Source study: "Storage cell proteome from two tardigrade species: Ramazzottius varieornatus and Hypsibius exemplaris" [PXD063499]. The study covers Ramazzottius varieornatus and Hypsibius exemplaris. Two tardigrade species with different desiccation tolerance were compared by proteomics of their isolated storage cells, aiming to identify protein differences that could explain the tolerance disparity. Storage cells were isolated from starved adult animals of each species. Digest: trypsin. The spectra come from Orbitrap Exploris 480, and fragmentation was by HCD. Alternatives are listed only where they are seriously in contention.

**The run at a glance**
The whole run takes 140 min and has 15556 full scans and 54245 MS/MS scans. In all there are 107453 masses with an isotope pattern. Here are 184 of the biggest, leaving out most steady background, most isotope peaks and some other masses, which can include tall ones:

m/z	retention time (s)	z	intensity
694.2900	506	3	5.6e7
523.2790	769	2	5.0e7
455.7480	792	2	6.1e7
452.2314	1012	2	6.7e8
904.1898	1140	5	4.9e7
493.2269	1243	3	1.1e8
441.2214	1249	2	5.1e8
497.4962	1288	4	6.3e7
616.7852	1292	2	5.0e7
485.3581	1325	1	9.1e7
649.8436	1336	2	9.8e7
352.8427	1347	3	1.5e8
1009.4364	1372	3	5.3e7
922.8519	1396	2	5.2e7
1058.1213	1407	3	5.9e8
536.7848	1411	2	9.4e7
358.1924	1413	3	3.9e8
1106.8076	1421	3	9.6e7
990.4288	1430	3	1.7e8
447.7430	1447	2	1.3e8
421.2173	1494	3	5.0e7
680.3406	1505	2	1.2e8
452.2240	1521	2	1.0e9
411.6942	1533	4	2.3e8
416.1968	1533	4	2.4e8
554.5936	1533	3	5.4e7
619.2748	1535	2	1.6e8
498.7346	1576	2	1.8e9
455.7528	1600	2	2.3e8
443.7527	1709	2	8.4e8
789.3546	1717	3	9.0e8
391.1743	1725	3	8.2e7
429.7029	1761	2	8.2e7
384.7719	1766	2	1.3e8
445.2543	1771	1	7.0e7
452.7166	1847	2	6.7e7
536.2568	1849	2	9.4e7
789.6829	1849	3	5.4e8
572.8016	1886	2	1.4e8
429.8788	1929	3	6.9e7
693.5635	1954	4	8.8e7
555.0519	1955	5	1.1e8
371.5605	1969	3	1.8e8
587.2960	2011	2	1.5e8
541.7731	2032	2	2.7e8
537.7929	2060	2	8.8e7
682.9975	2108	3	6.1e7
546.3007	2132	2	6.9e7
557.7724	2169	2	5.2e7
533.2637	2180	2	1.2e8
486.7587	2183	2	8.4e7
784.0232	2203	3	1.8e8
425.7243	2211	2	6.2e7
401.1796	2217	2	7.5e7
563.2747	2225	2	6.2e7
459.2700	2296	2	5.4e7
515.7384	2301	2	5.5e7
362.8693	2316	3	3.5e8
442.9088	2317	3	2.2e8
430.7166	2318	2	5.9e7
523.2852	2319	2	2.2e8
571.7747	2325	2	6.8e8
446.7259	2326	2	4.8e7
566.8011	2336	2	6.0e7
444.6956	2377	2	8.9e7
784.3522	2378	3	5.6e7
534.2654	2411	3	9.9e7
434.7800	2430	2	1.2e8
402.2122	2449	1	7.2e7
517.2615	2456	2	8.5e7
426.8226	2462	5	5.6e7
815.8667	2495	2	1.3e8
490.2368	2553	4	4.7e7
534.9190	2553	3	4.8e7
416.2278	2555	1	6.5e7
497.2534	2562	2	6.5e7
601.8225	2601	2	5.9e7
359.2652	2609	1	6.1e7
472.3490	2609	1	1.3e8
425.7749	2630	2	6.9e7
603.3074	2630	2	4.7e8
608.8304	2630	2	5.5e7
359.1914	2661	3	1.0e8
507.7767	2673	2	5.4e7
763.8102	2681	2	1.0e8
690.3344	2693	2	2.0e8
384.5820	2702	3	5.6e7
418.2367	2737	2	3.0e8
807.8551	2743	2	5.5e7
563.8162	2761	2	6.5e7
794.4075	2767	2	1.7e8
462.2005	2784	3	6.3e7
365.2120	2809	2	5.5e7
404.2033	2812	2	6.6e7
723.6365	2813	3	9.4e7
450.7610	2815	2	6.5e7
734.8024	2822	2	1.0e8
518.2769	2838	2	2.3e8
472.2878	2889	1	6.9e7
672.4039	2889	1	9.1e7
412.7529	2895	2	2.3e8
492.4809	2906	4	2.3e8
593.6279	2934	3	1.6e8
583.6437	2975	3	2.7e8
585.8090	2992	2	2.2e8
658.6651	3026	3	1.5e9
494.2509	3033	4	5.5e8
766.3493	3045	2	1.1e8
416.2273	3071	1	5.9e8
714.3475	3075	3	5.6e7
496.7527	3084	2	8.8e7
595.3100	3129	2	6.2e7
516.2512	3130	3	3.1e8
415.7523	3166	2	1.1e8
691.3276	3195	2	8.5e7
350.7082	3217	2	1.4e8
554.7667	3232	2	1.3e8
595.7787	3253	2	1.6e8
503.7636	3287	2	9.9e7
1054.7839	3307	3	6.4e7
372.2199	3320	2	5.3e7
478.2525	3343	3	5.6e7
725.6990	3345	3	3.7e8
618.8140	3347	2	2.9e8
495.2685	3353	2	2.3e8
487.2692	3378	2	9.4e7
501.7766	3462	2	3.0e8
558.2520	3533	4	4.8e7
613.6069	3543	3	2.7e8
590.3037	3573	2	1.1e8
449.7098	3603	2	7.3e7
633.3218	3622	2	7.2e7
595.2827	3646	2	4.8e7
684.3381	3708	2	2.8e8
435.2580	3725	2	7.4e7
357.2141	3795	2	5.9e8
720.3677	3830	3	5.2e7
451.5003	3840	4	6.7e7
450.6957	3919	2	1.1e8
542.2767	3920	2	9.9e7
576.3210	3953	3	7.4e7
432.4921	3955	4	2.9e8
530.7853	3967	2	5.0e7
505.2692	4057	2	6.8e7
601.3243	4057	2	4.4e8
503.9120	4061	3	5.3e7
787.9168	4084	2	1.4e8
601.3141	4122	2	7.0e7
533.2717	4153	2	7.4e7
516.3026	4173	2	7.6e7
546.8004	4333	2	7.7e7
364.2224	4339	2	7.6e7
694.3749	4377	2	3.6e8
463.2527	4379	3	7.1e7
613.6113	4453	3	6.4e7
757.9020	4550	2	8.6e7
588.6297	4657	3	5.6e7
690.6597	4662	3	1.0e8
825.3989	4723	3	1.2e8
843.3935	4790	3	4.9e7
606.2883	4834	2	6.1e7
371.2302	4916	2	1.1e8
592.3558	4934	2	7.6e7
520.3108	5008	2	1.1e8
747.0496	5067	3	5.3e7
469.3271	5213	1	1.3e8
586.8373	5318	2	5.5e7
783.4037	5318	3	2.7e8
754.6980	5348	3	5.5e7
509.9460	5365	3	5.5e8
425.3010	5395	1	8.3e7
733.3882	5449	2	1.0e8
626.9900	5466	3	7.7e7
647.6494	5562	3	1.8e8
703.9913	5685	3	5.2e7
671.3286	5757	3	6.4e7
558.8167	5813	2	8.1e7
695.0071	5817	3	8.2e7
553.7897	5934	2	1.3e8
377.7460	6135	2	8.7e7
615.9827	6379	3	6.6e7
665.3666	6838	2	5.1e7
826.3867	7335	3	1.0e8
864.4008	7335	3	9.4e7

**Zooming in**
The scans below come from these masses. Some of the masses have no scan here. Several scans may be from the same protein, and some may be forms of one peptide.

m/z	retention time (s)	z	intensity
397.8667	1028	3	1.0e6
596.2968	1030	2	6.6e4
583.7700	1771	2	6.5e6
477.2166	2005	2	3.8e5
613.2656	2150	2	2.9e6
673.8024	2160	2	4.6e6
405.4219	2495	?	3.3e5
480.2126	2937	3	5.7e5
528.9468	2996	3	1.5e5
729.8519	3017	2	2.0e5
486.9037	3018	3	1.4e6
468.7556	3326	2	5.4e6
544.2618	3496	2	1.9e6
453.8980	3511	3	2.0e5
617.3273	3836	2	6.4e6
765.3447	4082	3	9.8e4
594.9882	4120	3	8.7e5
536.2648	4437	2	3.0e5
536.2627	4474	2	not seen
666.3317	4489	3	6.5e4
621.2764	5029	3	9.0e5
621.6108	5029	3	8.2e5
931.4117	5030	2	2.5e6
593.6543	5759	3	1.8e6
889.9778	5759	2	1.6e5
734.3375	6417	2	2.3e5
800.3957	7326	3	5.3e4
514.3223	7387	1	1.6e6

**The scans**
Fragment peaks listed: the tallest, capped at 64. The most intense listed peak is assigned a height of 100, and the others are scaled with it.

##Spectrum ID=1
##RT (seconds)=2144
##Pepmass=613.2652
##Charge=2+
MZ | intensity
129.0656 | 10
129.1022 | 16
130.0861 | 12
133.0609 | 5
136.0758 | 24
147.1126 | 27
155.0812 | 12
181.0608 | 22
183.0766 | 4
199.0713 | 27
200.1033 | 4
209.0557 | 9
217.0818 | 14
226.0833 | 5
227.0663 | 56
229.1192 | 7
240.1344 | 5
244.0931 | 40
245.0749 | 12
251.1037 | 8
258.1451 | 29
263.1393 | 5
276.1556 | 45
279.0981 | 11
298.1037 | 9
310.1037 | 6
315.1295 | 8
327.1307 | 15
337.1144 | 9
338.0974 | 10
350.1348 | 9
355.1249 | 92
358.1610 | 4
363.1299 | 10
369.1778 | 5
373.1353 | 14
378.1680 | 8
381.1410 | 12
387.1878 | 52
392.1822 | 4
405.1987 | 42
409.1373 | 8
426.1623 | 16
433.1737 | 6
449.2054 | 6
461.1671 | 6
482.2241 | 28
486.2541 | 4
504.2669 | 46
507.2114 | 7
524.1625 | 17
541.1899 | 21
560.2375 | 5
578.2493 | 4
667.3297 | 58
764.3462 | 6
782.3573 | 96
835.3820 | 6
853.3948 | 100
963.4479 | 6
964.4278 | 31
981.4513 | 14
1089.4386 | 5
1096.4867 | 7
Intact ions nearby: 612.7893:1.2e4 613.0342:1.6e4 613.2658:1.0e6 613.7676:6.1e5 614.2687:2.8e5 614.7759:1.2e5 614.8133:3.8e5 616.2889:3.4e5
Plausible peptides:
#1 EDQADYVEEK (confident)
Fragment matches:
y1-H2O: 129.10
y1-NH3: 130.09
imm Y: 136.08
y1: 147.11
QA internal: 200.10
a2: 217.08
b2-H2O: 227.07
VE internal: 229.12
DQ internal: 244.09
b2: 245.07
DY-CO internal: 251.10
y2-H2O: 258.15
YV internal: 263.14
y2: 276.16
DY internal: 279.10
DQA internal: 315.13
ADY internal: 350.13
b3-H2O: 355.12
VEE internal: 358.16
b3: 373.14
DYV internal: 378.17
y3-H2O: 387.19
YVE internal: 392.18
y3: 405.20
b4-H2O: 426.16
ADYV internal: 449.21
y8-H2O++: 482.22
y4-H2O: 486.25
y4: 504.27
DYVE internal: 507.21
b5-H2O: 541.19
y5: 667.33
y6-H2O: 764.35
y6: 782.36
y7-H2O: 835.38
y7: 853.39
y8-H2O: 963.45
y8-NH3: 964.43
y8: 981.45
y9: 1096.49

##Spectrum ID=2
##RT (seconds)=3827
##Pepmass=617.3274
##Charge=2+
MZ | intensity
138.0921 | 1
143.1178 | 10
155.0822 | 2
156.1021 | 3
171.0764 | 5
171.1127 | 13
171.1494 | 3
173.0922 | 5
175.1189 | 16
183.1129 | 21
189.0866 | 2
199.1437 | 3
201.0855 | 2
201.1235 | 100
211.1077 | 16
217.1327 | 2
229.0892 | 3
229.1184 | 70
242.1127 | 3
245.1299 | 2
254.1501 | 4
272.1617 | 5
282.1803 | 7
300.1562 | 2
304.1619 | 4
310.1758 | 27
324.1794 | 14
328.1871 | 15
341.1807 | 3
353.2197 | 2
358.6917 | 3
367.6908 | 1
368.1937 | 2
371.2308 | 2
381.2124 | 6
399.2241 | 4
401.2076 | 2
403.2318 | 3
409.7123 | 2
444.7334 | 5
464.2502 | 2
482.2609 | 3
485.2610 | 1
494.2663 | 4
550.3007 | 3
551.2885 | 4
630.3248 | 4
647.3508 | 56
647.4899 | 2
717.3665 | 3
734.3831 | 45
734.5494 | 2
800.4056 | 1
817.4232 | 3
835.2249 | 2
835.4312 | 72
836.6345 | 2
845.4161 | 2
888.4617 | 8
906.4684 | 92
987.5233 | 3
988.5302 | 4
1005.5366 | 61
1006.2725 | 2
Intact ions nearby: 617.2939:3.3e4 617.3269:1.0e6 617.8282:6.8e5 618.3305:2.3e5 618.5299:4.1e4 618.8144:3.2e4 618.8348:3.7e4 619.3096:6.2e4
Plausible peptides:
#1 EVVATSPFVER (confident)
Fragment matches:
VA-CO internal: 143.12
AT-H2O internal: 155.08
TS-H2O internal: 171.08
VA internal: 171.11
VV-CO internal: 171.15
AT internal: 173.09
y1: 175.12
TS internal: 189.09
VV internal: 199.14
a2: 201.12
b2-H2O: 211.11
PF-CO internal: 217.13
b2: 229.12
PF internal: 245.13
VAT-H2O internal: 254.15
VAT internal: 272.16
y2: 304.16
b3-H2O: 310.18
y5++: 324.18
b3: 328.19
y6-H2O++: 358.69
a4: 371.23
b4-H2O: 381.21
b4: 399.22
y3: 403.23
y8-H2O++: 444.73
b5-H2O: 482.26
y9-H2O++: 494.27
y4: 550.30
y5-NH3: 630.32
y5: 647.35
y6: 734.38
y7-H2O: 817.42
y7: 835.43
y8-H2O: 888.46
y8: 906.47
y9-H2O: 987.52
y9: 1005.54

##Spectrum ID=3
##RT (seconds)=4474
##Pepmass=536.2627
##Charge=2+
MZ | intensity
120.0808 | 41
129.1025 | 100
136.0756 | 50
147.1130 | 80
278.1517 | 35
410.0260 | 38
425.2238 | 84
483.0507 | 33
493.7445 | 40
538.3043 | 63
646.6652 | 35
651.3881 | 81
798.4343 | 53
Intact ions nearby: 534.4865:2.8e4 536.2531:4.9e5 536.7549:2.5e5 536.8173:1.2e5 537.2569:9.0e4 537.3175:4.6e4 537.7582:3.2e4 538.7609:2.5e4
Plausible peptides:
#1 GSEM[Oxidation]ILFMK (confident)
Fragment matches:
imm F: 120.08
y1-H2O: 129.10
y1: 147.11
y2: 278.15
y3: 425.22
y4: 538.30
y5: 651.39
y6: 798.43

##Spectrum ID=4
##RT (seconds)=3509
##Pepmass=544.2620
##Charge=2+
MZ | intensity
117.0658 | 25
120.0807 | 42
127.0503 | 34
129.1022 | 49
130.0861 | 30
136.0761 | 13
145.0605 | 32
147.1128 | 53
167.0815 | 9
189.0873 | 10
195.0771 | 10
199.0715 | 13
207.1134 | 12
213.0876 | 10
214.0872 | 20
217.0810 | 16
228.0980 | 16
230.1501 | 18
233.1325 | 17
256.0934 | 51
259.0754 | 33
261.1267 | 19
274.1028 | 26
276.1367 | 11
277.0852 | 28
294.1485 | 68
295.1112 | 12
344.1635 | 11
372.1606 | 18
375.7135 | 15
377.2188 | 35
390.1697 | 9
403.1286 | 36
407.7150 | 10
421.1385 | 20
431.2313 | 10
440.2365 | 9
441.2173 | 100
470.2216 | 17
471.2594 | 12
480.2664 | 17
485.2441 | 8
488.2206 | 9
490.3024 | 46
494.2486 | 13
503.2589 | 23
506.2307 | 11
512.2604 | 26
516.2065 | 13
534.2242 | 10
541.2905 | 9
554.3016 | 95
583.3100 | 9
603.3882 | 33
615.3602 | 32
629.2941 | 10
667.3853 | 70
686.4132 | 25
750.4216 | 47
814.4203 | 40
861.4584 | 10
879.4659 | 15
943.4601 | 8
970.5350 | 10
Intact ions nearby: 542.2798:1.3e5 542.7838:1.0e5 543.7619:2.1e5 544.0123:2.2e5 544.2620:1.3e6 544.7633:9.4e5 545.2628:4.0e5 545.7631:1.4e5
Compared with scan 3, this peptide measures about 16.00 Da heavier. The peaks in common include that scan's y1. Moved by the same mass: scan 3's y2 to 294.15, y3 to 441.22, y4 to 554.30, y5 to 667.39, y6 to 814.42.
Plausible peptides:
#1 GSEM[Oxidation]ILFM[Oxidation]K (confident)
Fragment matches:
a2: 117.07
imm F: 120.08
b2-H2O: 127.05
y1-H2O: 129.10
y1-NH3: 130.09
b2: 145.06
y1: 147.11
SE-CO internal: 189.09
SE-H2O internal: 199.07
SE internal: 217.08
y2-CH4SO: 230.15
M[Oxidation]I-CO internal: 233.13
b3-H2O: 256.09
EM[Oxidation]-H2O internal: 259.08
M[Oxidation]I internal: 261.13
b3: 274.10
y2-H2O: 276.14
EM[Oxidation] internal: 277.09
y2: 294.15
FM[Oxidation] internal: 295.11
EM[Oxidation]I-H2O internal: 372.16
y6-CH4SO++: 375.71
y3-CH4SO: 377.22
EM[Oxidation]I internal: 390.17
b4-H2O: 403.13
y6++: 407.72
b4: 421.14
y3: 441.22
b5-CH4SO: 470.22
y4-CH4SO: 490.30
a5: 506.23
prec-CH4SO++: 512.26
b5: 534.22
y4: 554.30
b6-CH4SO: 583.31
y5-CH4SO: 603.39
b6-H2O: 629.29
y5: 667.39
y6-CH4SO: 750.42
y6: 814.42
y7-CH4SO: 879.47
y7: 943.46

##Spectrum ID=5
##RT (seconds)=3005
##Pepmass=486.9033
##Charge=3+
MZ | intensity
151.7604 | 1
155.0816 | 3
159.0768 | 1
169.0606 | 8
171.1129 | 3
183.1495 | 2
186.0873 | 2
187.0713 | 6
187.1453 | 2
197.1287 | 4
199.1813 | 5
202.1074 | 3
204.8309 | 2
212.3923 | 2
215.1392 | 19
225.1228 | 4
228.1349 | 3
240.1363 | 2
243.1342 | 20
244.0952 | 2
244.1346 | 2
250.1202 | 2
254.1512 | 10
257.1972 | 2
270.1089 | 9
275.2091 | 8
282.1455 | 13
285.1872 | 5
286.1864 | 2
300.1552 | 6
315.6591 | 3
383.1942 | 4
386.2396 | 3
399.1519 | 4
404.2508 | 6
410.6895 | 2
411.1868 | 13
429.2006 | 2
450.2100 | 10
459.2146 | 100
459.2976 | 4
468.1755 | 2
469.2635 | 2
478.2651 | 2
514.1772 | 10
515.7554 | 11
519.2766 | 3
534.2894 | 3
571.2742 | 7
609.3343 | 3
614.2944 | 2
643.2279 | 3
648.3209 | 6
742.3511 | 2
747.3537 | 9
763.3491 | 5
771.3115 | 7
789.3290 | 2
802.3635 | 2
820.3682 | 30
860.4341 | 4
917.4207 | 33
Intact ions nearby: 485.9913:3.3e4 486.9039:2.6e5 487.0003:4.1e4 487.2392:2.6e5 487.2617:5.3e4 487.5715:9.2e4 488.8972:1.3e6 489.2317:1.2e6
Plausible peptides:
#1 EGLELPGDEDEKK (confident)
Fragment matches:
PG internal: 155.08
a2: 159.08
b2-H2O: 169.06
GL internal: 171.11
b2: 187.07
LE-CO internal: 215.14
LE-H2O internal: 225.12
LE internal: 243.13
y2-H2O: 257.20
PGD internal: 270.11
y2: 275.21
b3-H2O: 282.15
b3: 300.16
y5-H2O++: 315.66
LPGD internal: 383.19
y3-H2O: 386.24
PGDE internal: 399.15
y3: 404.25
y7++: 410.69
b4-H2O: 411.19
b4: 429.20
y8-H2O++: 450.21
y8++: 459.21
PGDED internal: 514.18
y9++: 515.76
y4: 519.28
y10-H2O++: 571.27
y5: 648.32
y6: 763.35
y7-H2O: 802.36
y7: 820.37
y8: 917.42

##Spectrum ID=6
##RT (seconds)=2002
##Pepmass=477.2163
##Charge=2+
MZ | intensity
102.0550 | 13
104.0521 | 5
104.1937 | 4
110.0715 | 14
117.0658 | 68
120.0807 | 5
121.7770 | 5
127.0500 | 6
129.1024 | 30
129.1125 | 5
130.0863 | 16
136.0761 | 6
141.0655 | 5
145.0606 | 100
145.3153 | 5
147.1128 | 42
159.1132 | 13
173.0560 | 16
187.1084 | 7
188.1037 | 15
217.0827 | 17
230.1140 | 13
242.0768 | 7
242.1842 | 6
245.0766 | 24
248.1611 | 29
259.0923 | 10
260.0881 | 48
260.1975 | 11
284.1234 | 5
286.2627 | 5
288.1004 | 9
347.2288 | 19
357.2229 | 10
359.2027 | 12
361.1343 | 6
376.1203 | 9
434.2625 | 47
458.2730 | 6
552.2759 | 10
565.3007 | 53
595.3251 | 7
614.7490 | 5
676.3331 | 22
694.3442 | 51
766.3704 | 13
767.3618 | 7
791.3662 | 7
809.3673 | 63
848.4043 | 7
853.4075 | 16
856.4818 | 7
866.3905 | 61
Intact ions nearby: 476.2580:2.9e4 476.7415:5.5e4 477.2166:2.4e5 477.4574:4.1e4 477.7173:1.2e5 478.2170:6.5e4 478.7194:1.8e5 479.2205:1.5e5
Plausible peptides:
#1 SGDEMSSLK (confident)
Fragment matches:
imm E: 102.06
imm M: 104.05
a2: 117.07
b2-H2O: 127.05
y1-H2O: 129.10
y1-NH3: 130.09
b2: 145.06
y1: 147.11
GD internal: 173.06
DE-CO internal: 217.08
b3-H2O: 242.08
y2-H2O: 242.18
DE internal: 245.08
b3: 260.09
y2: 260.20
y3: 347.23
DEM internal: 376.12
y4: 434.26
y5: 565.30
y6-H2O: 676.33
y6: 694.34
y7-H2O: 791.37
y7: 809.37
y8: 866.39

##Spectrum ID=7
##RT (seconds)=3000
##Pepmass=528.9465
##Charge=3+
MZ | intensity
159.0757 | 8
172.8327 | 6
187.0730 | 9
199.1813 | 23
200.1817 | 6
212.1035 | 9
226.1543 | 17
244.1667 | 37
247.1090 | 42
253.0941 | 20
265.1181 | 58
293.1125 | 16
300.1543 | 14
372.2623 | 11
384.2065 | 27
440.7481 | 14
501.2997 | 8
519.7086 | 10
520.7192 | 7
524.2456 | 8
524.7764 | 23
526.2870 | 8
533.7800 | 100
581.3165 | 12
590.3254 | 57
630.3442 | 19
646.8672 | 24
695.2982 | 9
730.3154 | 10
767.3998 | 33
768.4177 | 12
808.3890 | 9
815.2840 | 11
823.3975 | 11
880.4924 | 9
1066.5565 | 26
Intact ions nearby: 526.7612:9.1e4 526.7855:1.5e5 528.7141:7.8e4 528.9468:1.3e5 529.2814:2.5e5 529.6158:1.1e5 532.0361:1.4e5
Plausible peptides:
#1 EYLIGEIHEEKPK (confident)
Fragment matches:
GE-CO internal: 159.08
GE internal: 187.07
y2-H2O: 226.15
y2: 244.17
a2: 265.12
b2: 293.11
IGE internal: 300.15
y3: 372.26
y6++: 384.21
y7++: 440.75
y4: 501.30
HEEK internal: 524.25
y9-H2O++: 524.78
y9++: 533.78
y10-H2O++: 581.32
y10++: 590.33
y5: 630.34
y11++: 646.87
y6: 767.40
y7: 880.49
y9: 1066.56

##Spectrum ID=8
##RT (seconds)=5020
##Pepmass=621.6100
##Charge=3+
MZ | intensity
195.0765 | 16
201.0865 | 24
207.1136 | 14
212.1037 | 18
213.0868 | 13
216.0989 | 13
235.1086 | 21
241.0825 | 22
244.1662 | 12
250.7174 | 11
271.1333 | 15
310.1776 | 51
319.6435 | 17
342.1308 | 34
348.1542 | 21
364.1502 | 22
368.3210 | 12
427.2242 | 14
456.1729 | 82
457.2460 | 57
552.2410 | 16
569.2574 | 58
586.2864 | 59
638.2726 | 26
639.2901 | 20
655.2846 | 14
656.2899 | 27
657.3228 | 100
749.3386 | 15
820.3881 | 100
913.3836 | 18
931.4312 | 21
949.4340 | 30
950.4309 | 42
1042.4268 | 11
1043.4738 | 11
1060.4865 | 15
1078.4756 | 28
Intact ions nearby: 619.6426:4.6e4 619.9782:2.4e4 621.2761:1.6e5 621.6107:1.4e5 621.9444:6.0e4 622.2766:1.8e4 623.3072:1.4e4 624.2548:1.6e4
Plausible peptides:
#1 NPEDISQEEYAEFYK as its M+1 isotope (confident)
Fragment matches:
b2-NH3: 195.08
AE internal: 201.09
YA-CO internal: 207.11
b2: 212.10
SQ internal: 216.10
YA internal: 235.11
y2: 310.18
PED internal: 342.13
AEF internal: 348.15
EYA internal: 364.15
b4: 456.17
y3: 457.25
b5: 569.26
y4: 586.29
b6-H2O: 638.27
b6: 656.29
y5: 657.32
y6: 820.39
b8: 913.38
y7-H2O: 931.43
y7: 949.43
y7 13C: 950.43
b9: 1042.43
y8: 1078.48

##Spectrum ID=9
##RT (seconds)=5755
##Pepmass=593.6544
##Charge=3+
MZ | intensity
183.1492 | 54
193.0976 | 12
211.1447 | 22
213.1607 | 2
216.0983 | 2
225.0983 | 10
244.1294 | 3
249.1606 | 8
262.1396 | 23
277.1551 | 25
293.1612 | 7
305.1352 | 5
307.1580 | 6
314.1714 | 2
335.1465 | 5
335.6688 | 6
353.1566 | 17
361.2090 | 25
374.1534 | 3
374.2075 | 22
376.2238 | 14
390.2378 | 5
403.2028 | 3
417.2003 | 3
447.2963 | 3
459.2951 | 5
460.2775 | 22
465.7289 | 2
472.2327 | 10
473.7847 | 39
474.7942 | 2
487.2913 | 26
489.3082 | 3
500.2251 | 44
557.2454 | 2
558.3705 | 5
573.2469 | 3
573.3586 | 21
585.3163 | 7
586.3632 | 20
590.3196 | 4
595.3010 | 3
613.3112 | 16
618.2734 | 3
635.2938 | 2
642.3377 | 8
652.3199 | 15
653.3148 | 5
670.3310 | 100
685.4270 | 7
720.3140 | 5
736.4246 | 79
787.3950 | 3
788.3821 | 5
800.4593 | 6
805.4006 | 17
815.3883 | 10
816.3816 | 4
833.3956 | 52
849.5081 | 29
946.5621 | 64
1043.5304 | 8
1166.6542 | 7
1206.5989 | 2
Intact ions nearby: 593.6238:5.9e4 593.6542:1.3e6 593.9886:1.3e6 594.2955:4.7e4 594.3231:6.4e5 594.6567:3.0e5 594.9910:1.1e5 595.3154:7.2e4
Plausible peptides:
#1 HSQFIGYPIYLVVDK (confident)
Fragment matches:
PI-CO internal: 183.15
PI internal: 211.14
LV internal: 213.16
SQ internal: 216.10
b2: 225.10
y2-H2O: 244.13
IY-CO internal: 249.16
y2: 262.14
IY internal: 277.16
b5++: 307.16
VVD internal: 314.17
b3-H2O: 335.15
b6++: 335.67
b3: 353.16
y3: 361.21
YPI internal: 374.21
YLV internal: 376.22
IYL internal: 390.24
b7++: 417.20
y4: 460.28
b8++: 465.73
a4: 472.23
y8++: 473.78
PIYL internal: 487.29
IYLV internal: 489.31
b4: 500.23
y5: 573.36
a5: 585.32
PIYLV internal: 586.36
b5-H2O: 595.30
b5: 613.31
a6: 642.34
b6-H2O: 652.32
b6: 670.33
PIYLVV internal: 685.43
y6: 736.42
a7: 805.40
b7-H2O: 815.39
b7: 833.40
y7: 849.51
y8: 946.56
b9: 1043.53
y10: 1166.65
b10: 1206.60

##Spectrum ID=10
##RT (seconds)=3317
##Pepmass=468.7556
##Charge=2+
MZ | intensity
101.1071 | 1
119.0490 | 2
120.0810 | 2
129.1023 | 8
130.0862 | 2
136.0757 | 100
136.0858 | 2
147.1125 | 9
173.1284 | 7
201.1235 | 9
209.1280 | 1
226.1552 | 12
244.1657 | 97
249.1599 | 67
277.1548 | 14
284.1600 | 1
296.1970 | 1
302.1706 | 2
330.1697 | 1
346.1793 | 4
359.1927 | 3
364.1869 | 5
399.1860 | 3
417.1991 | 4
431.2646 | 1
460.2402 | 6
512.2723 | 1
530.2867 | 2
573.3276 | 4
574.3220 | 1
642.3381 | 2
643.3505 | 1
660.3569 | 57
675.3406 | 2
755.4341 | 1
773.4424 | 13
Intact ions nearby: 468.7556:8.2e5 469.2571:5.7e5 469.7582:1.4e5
Plausible peptides:
#1 YLSLTDPK (confident)
Fragment matches:
imm K: 101.11
y1-H2O: 129.10
y1-NH3: 130.09
imm Y: 136.08
y1: 147.11
LS-CO internal: 173.13
LS internal: 201.12
y2-H2O: 226.16
y2: 244.17
a2: 249.16
b2: 277.15
SLT-H2O internal: 284.16
SLT internal: 302.17
b3-H2O: 346.18
y3: 359.19
b3: 364.19
SLTD internal: 417.20
y4: 460.24
y5: 573.33
y6: 660.36
b6-H2O: 675.34
y7-H2O: 755.43
y7: 773.44

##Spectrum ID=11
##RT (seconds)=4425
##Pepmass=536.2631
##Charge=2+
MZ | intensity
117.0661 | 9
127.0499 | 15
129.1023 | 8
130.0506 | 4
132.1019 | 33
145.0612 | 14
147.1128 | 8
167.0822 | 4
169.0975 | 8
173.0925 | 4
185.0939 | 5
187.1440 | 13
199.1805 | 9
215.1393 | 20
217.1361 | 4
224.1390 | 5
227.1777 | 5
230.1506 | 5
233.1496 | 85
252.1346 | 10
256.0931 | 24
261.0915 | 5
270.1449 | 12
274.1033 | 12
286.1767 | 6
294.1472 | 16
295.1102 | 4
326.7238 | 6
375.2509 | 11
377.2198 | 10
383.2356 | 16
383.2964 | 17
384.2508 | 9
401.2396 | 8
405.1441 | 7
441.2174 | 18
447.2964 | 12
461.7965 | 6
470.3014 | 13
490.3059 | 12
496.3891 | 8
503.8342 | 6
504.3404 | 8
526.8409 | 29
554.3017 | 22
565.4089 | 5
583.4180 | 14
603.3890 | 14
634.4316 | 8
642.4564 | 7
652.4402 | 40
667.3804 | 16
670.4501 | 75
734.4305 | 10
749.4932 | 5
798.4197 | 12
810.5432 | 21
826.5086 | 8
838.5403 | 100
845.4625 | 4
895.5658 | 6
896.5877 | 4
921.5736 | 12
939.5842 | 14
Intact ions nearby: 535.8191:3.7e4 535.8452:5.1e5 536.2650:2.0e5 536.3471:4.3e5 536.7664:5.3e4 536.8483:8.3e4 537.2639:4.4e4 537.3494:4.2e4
Compared with scan 4, the neutral mass is about 16.00 Da lighter. The peaks in common include scan 4's b2, b3, y1, y2, y3, y4 and y5. Moved by the same mass: that scan's b4 to 405.14, y6 to 798.42.
Plausible peptides:
#1 GSEMILFM[Oxidation]K (confident)
Fragment matches:
a2: 117.07
b2-H2O: 127.05
y1-H2O: 129.10
b2: 145.06
y1: 147.11
y2-CH4SO: 230.15
b3-H2O: 256.09
b3: 274.10
y2: 294.15
y3-CH4SO: 377.22
b4: 405.14
y3: 441.22
y4-CH4SO: 490.31
y4: 554.30
y5-CH4SO: 603.39
y5: 667.38
y6-CH4SO: 734.43
y6: 798.42

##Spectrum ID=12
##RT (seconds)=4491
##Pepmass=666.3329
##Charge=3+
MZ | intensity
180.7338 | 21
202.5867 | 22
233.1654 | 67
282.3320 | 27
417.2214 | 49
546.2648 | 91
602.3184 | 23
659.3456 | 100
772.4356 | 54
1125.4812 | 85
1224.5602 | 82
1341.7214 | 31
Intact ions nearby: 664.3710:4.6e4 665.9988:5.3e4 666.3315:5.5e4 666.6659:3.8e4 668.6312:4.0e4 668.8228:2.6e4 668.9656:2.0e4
Plausible peptides:
#1 FLEEHPGGEEVLLENAGR as its M+1 isotope (probable)
Fragment matches:
a2: 233.17
y4: 417.22
y5: 546.26
y6: 659.35
y7: 772.44
b10: 1125.48
b11: 1224.56

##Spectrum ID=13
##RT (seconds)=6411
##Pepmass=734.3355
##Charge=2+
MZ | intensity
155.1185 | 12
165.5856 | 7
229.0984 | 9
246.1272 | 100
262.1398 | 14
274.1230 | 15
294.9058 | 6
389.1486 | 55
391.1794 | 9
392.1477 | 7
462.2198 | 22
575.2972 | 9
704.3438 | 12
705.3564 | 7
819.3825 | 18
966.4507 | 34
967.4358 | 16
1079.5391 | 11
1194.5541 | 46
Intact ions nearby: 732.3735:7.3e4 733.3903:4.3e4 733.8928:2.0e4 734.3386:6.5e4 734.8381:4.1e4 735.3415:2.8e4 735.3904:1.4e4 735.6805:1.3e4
Plausible peptides:
#1 C[Carbamidomethyl]LDLFDEIAEDK (confident)
Fragment matches:
a2: 246.13
y2: 262.14
b2: 274.12
b3: 389.15
y3: 391.18
FDE internal: 392.15
y4: 462.22
y5: 575.30
y6: 704.34
y7: 819.38
y8: 966.45
y9: 1079.54
y10: 1194.55

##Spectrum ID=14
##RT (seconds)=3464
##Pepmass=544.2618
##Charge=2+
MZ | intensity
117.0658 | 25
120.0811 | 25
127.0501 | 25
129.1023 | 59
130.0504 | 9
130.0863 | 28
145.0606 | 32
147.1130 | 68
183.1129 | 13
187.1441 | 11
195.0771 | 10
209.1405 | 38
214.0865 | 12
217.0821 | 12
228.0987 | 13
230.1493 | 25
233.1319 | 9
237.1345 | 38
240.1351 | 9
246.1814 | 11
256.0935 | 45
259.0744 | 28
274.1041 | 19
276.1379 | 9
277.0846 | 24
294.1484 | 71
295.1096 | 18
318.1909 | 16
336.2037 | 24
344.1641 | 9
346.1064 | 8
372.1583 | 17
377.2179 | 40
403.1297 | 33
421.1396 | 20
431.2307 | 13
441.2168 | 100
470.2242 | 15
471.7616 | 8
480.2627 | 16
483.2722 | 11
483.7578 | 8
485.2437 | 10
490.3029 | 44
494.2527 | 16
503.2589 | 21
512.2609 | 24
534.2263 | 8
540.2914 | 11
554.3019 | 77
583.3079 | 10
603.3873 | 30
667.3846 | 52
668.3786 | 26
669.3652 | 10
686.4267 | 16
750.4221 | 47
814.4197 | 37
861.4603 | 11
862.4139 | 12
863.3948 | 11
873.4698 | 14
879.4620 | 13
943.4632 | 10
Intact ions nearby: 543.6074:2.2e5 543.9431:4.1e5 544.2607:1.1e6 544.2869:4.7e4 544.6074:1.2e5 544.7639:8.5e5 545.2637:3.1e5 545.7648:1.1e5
Same precursor as scan 4. Recurring here: scan 4's b5, y1, y2, y3, y4, y5, y6 and y7.
Plausible peptides:
#1 GSEM[Oxidation]ILFM[Oxidation]K (confident)
Fragment matches:
a2: 117.07
imm F: 120.08
b2-H2O: 127.05
y1-H2O: 129.10
y1-NH3: 130.09
b2: 145.06
y1: 147.11
SE internal: 217.08
y2-CH4SO: 230.15
b3-H2O: 256.09
EM[Oxidation]-H2O internal: 259.07
b3: 274.10
y2-H2O: 276.14
EM[Oxidation] internal: 277.08
y2: 294.15
FM[Oxidation] internal: 295.11
y3-CH4SO: 377.22
b4-H2O: 403.13
b4: 421.14
y3: 441.22
b5-CH4SO: 470.22
y4-CH4SO: 490.30
prec-CH4SO++: 512.26
b5: 534.23
y4: 554.30
b6-CH4SO: 583.31
y5-CH4SO: 603.39
y5: 667.38
y6-CH4SO: 750.42
y6: 814.42
y7-CH4SO: 879.46
y7: 943.46

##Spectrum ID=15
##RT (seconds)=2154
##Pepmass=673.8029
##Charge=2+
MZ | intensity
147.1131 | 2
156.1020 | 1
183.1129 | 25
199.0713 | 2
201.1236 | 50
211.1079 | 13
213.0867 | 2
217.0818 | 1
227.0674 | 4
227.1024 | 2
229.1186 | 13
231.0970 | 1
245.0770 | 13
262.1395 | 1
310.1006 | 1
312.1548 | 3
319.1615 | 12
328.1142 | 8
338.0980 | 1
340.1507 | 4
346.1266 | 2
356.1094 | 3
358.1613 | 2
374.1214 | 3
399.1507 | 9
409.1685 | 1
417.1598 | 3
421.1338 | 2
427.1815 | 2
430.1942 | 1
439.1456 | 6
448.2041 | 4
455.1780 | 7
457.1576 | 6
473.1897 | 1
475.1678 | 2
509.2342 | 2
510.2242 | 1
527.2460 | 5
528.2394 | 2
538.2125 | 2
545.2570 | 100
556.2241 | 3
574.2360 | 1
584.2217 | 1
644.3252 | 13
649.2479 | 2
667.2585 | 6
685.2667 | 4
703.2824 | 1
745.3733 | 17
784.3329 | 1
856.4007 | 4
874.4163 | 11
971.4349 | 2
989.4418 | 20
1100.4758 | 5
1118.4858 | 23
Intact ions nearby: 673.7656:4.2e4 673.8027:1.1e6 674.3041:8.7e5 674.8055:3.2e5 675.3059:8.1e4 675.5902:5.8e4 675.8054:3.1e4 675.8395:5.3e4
Plausible peptides:
#1 EVEDETVPEGDK (confident)
Fragment matches:
y1: 147.11
a2: 201.12
b2-H2O: 211.11
ET-H2O internal: 213.09
ED-CO internal: 217.08
ED-H2O internal: 227.07
PE internal: 227.10
b2: 229.12
ET internal: 231.10
ED internal: 245.08
y2: 262.14
y3: 319.16
DET-H2O internal: 328.11
b3-H2O: 340.15
DET internal: 346.13
EDE-H2O internal: 356.11
b3: 358.16
EDE internal: 374.12
PEGD internal: 399.15
y4-H2O: 430.19
y4: 448.20
b4-H2O: 455.18
b4: 473.19
EDET internal: 475.17
y5-H2O: 527.25
y5: 545.26
b5-H2O: 584.22
y6: 644.33
b6-H2O: 685.27
b6: 703.28
y7: 745.37
b7-H2O: 784.33
y8-H2O: 856.40
y8: 874.42
y9-H2O: 971.43
y9: 989.44
y10-H2O: 1100.48
y10: 1118.49

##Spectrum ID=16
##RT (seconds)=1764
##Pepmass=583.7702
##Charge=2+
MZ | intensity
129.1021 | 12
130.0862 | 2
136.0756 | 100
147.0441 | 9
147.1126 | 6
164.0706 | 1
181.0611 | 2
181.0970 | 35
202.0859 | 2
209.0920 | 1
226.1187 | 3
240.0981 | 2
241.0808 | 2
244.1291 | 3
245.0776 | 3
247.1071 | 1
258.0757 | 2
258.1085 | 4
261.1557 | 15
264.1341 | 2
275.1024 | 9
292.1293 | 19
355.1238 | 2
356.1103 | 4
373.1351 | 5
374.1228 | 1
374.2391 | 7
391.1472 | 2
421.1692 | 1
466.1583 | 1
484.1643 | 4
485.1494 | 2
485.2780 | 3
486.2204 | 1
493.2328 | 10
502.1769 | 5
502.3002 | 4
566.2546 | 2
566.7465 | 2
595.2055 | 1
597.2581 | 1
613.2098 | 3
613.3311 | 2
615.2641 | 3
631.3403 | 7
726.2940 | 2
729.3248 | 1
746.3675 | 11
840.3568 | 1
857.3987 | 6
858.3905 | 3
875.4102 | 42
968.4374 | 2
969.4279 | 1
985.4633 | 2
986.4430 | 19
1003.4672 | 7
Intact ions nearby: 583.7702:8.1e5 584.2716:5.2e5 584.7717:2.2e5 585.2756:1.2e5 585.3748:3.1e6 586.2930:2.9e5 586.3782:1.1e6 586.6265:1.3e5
Plausible peptides:
#1 YQEDEQLNK (confident)
Fragment matches:
y1-H2O: 129.10
y1-NH3: 130.09
imm Y: 136.08
y1: 147.11
QE-H2O internal: 240.10
y2-NH3: 244.13
ED internal: 245.08
QE internal: 258.11
y2: 261.16
a2: 264.13
b2-NH3: 275.10
b2: 292.13
QED-H2O internal: 355.12
QED internal: 373.14
y3: 374.24
b3: 421.17
DEQL internal: 486.22
y8-H2O++: 493.23
QEDE internal: 502.18
y4: 502.30
y5-H2O: 613.33
y5: 631.34
y6: 746.37
y7-H2O: 857.40
y7-NH3: 858.39
y7: 875.41
y8-H2O: 985.46
y8-NH3: 986.44
y8: 1003.47

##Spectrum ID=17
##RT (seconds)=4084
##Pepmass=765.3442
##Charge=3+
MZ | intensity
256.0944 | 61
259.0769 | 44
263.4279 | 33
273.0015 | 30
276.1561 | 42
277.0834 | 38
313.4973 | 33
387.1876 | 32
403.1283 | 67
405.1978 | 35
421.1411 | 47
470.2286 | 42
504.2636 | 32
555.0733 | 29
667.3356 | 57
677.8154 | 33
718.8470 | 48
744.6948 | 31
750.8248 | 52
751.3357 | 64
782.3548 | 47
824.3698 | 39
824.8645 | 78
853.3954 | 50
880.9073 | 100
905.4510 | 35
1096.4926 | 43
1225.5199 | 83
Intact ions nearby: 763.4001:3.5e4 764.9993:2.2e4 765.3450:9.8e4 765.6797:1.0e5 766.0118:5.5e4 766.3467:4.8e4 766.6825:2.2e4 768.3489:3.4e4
Relative to scan 1, the neutral mass is about 1068.49 Da heavier. The peaks in common include scan 1's y2, y3, y4, y5, y6, y7 and y9.
Plausible peptides:
#1 GSEM[Oxidation]ILFM[Oxidation]KEDQADYVEEK (confident)
Fragment matches:
b3-H2O: 256.09
EM[Oxidation]-H2O internal: 259.08
y2: 276.16
EM[Oxidation] internal: 277.08
y3-H2O: 387.19
b4-H2O: 403.13
y3: 405.20
b4: 421.14
b5-CH4SO: 470.23
y4: 504.26
y5: 667.34
y12++: 750.82
y6: 782.35
y13++: 824.37
y7: 853.40
y14++: 880.91
y9: 1096.49
y10: 1225.52

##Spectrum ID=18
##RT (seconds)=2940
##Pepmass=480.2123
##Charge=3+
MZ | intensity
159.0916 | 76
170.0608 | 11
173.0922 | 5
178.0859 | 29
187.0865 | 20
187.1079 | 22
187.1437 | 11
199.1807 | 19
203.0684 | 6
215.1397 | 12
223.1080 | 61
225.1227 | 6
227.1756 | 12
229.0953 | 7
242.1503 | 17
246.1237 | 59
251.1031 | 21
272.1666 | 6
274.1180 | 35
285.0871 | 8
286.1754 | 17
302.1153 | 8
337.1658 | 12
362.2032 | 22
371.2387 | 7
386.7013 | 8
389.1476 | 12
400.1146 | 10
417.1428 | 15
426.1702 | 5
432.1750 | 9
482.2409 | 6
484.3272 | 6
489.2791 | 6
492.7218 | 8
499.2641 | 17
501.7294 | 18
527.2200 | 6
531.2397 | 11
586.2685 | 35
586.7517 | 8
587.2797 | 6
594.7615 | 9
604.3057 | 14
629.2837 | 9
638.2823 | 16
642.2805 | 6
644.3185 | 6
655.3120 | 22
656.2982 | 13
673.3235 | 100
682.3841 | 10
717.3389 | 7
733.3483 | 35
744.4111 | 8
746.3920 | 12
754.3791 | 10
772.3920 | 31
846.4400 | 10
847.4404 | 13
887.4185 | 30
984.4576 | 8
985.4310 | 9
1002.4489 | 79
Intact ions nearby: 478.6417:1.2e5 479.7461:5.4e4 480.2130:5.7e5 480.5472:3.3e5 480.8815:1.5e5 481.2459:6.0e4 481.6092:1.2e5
Plausible peptides:
#1 YSWDDVSSHNTK (confident)
Fragment matches:
imm W: 159.09
y3-NH3++: 173.09
VS internal: 187.11
a2: 223.11
SW-CO internal: 246.12
b2: 251.10
SW internal: 274.12
WD internal: 302.12
y6++: 337.17
y3: 362.20
y7++: 386.70
SWD internal: 389.15
WDD internal: 417.14
SSHN internal: 426.17
y4-NH3: 482.24
y9-H2O++: 492.72
y4: 499.26
y9++: 501.73
y10++: 594.76
y11-H2O++: 629.28
y11++: 638.28
y6-H2O: 655.31
y6-NH3: 656.30
y6: 673.32
y7-H2O: 754.38
y7: 772.39
y8: 887.42
y9-NH3: 985.43
y9: 1002.45

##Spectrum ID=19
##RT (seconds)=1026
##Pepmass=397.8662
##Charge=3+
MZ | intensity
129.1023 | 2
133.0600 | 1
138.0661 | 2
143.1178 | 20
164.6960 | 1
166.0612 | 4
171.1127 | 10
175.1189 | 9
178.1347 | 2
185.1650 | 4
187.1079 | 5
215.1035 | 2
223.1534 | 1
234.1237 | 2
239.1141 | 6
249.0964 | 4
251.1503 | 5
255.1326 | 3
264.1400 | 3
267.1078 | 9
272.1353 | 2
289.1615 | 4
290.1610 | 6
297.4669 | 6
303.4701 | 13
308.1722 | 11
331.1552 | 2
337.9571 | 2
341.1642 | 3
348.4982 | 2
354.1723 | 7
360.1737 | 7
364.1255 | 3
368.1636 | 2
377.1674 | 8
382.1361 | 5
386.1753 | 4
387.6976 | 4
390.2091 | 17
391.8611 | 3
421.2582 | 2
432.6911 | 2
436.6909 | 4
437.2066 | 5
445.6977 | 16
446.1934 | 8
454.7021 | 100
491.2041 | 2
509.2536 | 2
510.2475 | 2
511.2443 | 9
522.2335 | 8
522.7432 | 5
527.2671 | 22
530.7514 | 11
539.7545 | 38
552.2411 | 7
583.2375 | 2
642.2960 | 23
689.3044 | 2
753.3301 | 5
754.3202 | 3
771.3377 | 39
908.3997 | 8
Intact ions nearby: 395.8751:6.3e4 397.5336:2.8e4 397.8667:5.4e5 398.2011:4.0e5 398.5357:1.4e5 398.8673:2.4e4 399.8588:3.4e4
Plausible peptides:
#1 LGIHEDHTNR (confident)
Fragment matches:
a2: 143.12
b2: 171.11
y1: 175.12
IH-CO internal: 223.15
HT internal: 239.11
HE-H2O internal: 249.10
IH internal: 251.15
y4-H2O++: 255.13
y4++: 264.14
HE internal: 267.11
y2-NH3: 272.14
y2: 289.16
y7+++: 303.47
GIH internal: 308.17
y8+++: 341.16
y9+++: 360.17
HED-H2O internal: 364.13
y6-H2O++: 377.17
HED internal: 382.14
y6++: 386.18
y3: 390.21
prec-H2O+++: 391.86
b4: 421.26
y7-H2O++: 445.70
y7-NH3++: 446.19
y7++: 454.70
y4-H2O: 509.25
y8++: 511.24
y4: 527.27
y9-H2O++: 530.75
y9++: 539.75
y5: 642.30
y6-H2O: 753.33
y6: 771.34
y7: 908.40

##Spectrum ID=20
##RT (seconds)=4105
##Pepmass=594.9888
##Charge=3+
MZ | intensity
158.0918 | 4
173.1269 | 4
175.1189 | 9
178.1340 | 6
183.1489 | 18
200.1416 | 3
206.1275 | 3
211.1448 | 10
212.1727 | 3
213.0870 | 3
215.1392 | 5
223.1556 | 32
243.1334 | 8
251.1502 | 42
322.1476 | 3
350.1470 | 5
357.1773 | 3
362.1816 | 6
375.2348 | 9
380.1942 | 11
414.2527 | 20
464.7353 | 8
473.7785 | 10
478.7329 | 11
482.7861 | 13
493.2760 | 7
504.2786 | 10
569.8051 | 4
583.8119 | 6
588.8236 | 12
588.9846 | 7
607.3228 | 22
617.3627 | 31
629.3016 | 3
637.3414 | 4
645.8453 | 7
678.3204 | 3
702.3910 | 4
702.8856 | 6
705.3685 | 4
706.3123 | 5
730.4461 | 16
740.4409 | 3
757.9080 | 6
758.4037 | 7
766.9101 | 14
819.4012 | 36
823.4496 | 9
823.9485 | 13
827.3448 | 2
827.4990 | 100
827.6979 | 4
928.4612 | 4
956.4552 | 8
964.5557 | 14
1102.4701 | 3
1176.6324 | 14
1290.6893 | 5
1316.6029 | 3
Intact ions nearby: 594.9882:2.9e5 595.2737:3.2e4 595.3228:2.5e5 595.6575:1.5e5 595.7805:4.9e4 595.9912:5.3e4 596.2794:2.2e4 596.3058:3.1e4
Plausible peptides:
#1 HLEINPDHPIIESLR (confident)
Fragment matches:
y1-NH3: 158.09
y1: 175.12
PI-CO internal: 183.15
PI internal: 211.14
PD internal: 213.09
LE-CO internal: 215.14
a2: 223.16
LE internal: 243.13
b2: 251.15
PDH internal: 350.15
EIN internal: 357.18
b3-H2O: 362.18
y3: 375.23
b3: 380.19
y7++: 414.25
y8-H2O++: 473.78
b8++: 478.73
y8++: 482.79
b4: 493.28
y4: 504.28
y10++: 588.82
prec-H2O+++: 588.98
b5: 607.32
y5: 617.36
y11++: 645.85
y12++: 702.39
y6: 730.45
y13-H2O++: 757.91
y13-NH3++: 758.40
y13++: 766.91
b7: 819.40
y14++: 823.45
y14++ 13C: 823.95
y7: 827.50
a8: 928.46
b8: 956.46
y8: 964.56
y10: 1176.63
y11: 1290.69

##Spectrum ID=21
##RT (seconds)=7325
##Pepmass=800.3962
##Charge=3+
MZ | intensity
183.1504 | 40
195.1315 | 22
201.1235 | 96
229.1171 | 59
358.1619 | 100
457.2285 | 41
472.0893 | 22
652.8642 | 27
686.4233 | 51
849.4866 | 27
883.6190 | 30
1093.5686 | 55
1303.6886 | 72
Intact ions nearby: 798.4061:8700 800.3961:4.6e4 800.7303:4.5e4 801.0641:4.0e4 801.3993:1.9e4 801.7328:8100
Plausible peptides:
#1 DLEVIYM[Oxidation]TDPIDEYAVQQLK (probable)
Fragment matches:
a2: 201.12
b2: 229.12
b3: 358.16
b4: 457.23
y6: 686.42
y7: 849.49
y9: 1093.57
y11: 1303.69

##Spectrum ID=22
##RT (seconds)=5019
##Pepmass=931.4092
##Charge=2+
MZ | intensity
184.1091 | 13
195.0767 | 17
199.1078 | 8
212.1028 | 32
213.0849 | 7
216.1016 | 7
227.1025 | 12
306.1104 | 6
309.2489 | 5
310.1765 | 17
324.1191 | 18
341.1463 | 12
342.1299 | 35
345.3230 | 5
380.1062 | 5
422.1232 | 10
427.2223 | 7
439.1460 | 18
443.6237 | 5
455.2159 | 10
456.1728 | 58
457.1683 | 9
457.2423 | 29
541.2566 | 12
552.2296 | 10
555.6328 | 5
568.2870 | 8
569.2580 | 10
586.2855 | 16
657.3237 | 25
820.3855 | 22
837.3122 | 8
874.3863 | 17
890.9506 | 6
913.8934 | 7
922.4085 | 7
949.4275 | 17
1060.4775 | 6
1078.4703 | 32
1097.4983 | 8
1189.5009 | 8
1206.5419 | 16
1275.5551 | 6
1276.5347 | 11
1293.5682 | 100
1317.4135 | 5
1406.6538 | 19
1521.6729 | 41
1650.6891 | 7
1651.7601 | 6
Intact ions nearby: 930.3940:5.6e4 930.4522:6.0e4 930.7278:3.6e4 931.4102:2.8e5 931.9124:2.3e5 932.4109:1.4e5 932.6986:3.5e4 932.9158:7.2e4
Plausible peptides:
#1 NPEDISQEEYAEFYK (confident)
Fragment matches:
a2: 184.11
b2-NH3: 195.08
PE-CO internal: 199.11
b2: 212.10
PE internal: 227.10
y2: 310.18
b3-NH3: 324.12
b3: 341.15
PED internal: 342.13
b4-NH3: 439.15
PEDI internal: 455.22
b4: 456.17
y3: 457.24
b5-NH3: 552.23
b5: 569.26
y4: 586.29
y5: 657.32
y6: 820.39
y14++: 874.39
prec-H2O++: 922.41
y7: 949.43
y8: 1078.47
y9-NH3: 1189.50
y9: 1206.54
y10-H2O: 1275.56
b11: 1276.53
y10: 1293.57
y11: 1406.65
y12: 1521.67

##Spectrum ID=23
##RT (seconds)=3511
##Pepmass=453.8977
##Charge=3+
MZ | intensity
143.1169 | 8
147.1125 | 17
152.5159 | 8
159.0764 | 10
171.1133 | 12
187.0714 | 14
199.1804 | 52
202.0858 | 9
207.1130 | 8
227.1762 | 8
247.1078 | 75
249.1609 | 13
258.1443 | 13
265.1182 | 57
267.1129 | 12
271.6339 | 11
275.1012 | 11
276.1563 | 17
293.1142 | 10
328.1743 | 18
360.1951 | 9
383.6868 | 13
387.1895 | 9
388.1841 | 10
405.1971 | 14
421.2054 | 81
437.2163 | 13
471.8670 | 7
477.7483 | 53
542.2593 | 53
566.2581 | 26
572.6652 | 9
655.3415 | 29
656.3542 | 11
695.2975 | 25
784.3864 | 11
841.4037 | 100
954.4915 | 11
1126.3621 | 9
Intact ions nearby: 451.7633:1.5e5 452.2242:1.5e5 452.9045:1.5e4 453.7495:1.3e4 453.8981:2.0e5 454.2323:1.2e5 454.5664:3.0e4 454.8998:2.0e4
Against scan 7, this peptide measures about 225.15 Da lighter. Shared peaks include that scan's b2. Moved by the same mass, divided by the ion's charge: scan 7's y3 to 147.11 (y1 here), y4 to 276.16 (y2 here), y5 to 405.20 (y3 here), y6 to 542.26 (y4 here), y6++ to 271.63 (y4++ here).
Plausible peptides:
#1 EYLIGEIHEEK (confident)
Fragment matches:
IG-CO internal: 143.12
y1: 147.11
GE-CO internal: 159.08
IG internal: 171.11
GE internal: 187.07
LI-CO internal: 199.18
LI internal: 227.18
y2-H2O: 258.14
a2: 265.12
y4++: 271.63
b2-H2O: 275.10
y2: 276.16
b2: 293.11
y5++: 328.17
y6-H2O++: 383.69
y3-H2O: 387.19
b3-H2O: 388.18
y3: 405.20
y7++: 421.21
GEIH internal: 437.22
y8++: 477.75
y4: 542.26
y5: 655.34
y6: 784.39
y7: 841.40
y8: 954.49

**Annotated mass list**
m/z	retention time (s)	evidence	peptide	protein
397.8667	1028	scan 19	LGIHEDHTNR	HSP90-2 (A0A1D1VLC6)
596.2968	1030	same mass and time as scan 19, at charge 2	LGIHEDHTNR	HSP90-2 (A0A1D1VLC6)
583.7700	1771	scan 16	YQEDEQLNK	HSP90-2 (A0A1D1VLC6)
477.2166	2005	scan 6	SGDEMSSLK	HSP90-2 (A0A1D1VLC6)
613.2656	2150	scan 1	EDQADYVEEK	HSP90-2 (A0A1D1VLC6)
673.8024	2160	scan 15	EVEDETVPEGDK	HSP90-2 (A0A1D1VLC6)
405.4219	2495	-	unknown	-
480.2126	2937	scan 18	YSWDDVSSHNTK	Cytochrome b5 (A0A1D1VSD2)
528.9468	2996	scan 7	EYLIGEIHEEKPK	Cytochrome b5 (A0A1D1VSD2)
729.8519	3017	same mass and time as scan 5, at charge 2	EGLELPGDEDEKK	HSP90-2 (A0A1D1VLC6)
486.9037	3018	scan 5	EGLELPGDEDEKK	HSP90-2 (A0A1D1VLC6)
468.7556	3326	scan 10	YLSLTDPK	HSP90-2 (A0A1D1VLC6)
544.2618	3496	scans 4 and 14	GSEM[Oxidation]ILFM[Oxidation]K	HSP90-2 (A0A1D1VLC6)
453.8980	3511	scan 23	EYLIGEIHEEK	Cytochrome b5 (A0A1D1VSD2)
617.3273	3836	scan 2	EVVATSPFVER	HSP90-2 (A0A1D1VLC6)
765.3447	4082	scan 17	GSEM[Oxidation]ILFM[Oxidation]KEDQADYVEEK	HSP90-2 (A0A1D1VLC6)
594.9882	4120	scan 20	HLEINPDHPIIESLR	HSP90-2 (A0A1D1VLC6)
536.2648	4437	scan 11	GSEMILFM[Oxidation]K	HSP90-2 (A0A1D1VLC6)
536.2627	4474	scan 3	GSEM[Oxidation]ILFMK	HSP90-2 (A0A1D1VLC6)
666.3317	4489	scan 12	FLEEHPGGEEVLLENAGR as its M+1 isotope	Cytochrome b5 (A0A1D1VSD2)
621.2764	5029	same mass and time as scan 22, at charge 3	NPEDISQEEYAEFYK	HSP90-2 (A0A1D1VLC6)
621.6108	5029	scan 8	NPEDISQEEYAEFYK as its M+1 isotope	HSP90-2 (A0A1D1VLC6)
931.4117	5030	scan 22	NPEDISQEEYAEFYK	HSP90-2 (A0A1D1VLC6)
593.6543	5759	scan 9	HSQFIGYPIYLVVDK	HSP90-2 (A0A1D1VLC6)
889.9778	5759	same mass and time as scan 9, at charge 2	HSQFIGYPIYLVVDK	HSP90-2 (A0A1D1VLC6)
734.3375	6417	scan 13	C[Carbamidomethyl]LDLFDEIAEDK	HSP90-2 (A0A1D1VLC6)
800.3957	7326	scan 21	DLEVIYM[Oxidation]TDPIDEYAVQQLK	HSP90-2 (A0A1D1VLC6)
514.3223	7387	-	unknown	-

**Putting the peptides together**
- Scans 1, 2, 3, 4, 5, 6, 8, 9, 10, 11, 13, 14, 15, 16, 17, 19, 20, 21 and 22: 15 peptides of HSP90-2 (RvY_12993-1, A0A1D1VLC6). These scans cover residues 55-62, 177-195, 204-218, 223-234, 278-286, 294-308, 414-425, 441-450, 464-472, 494-504, 509-528, 541-553 and 627-641 of its 728 residues.
- Scans 7, 12, 18 and 23: 4 peptides of Cytochrome b5 (RvY_13573-1, A0A1D1VSD2). These scans cover residues 16-27, 44-61 and 82-94 of its 154 residues.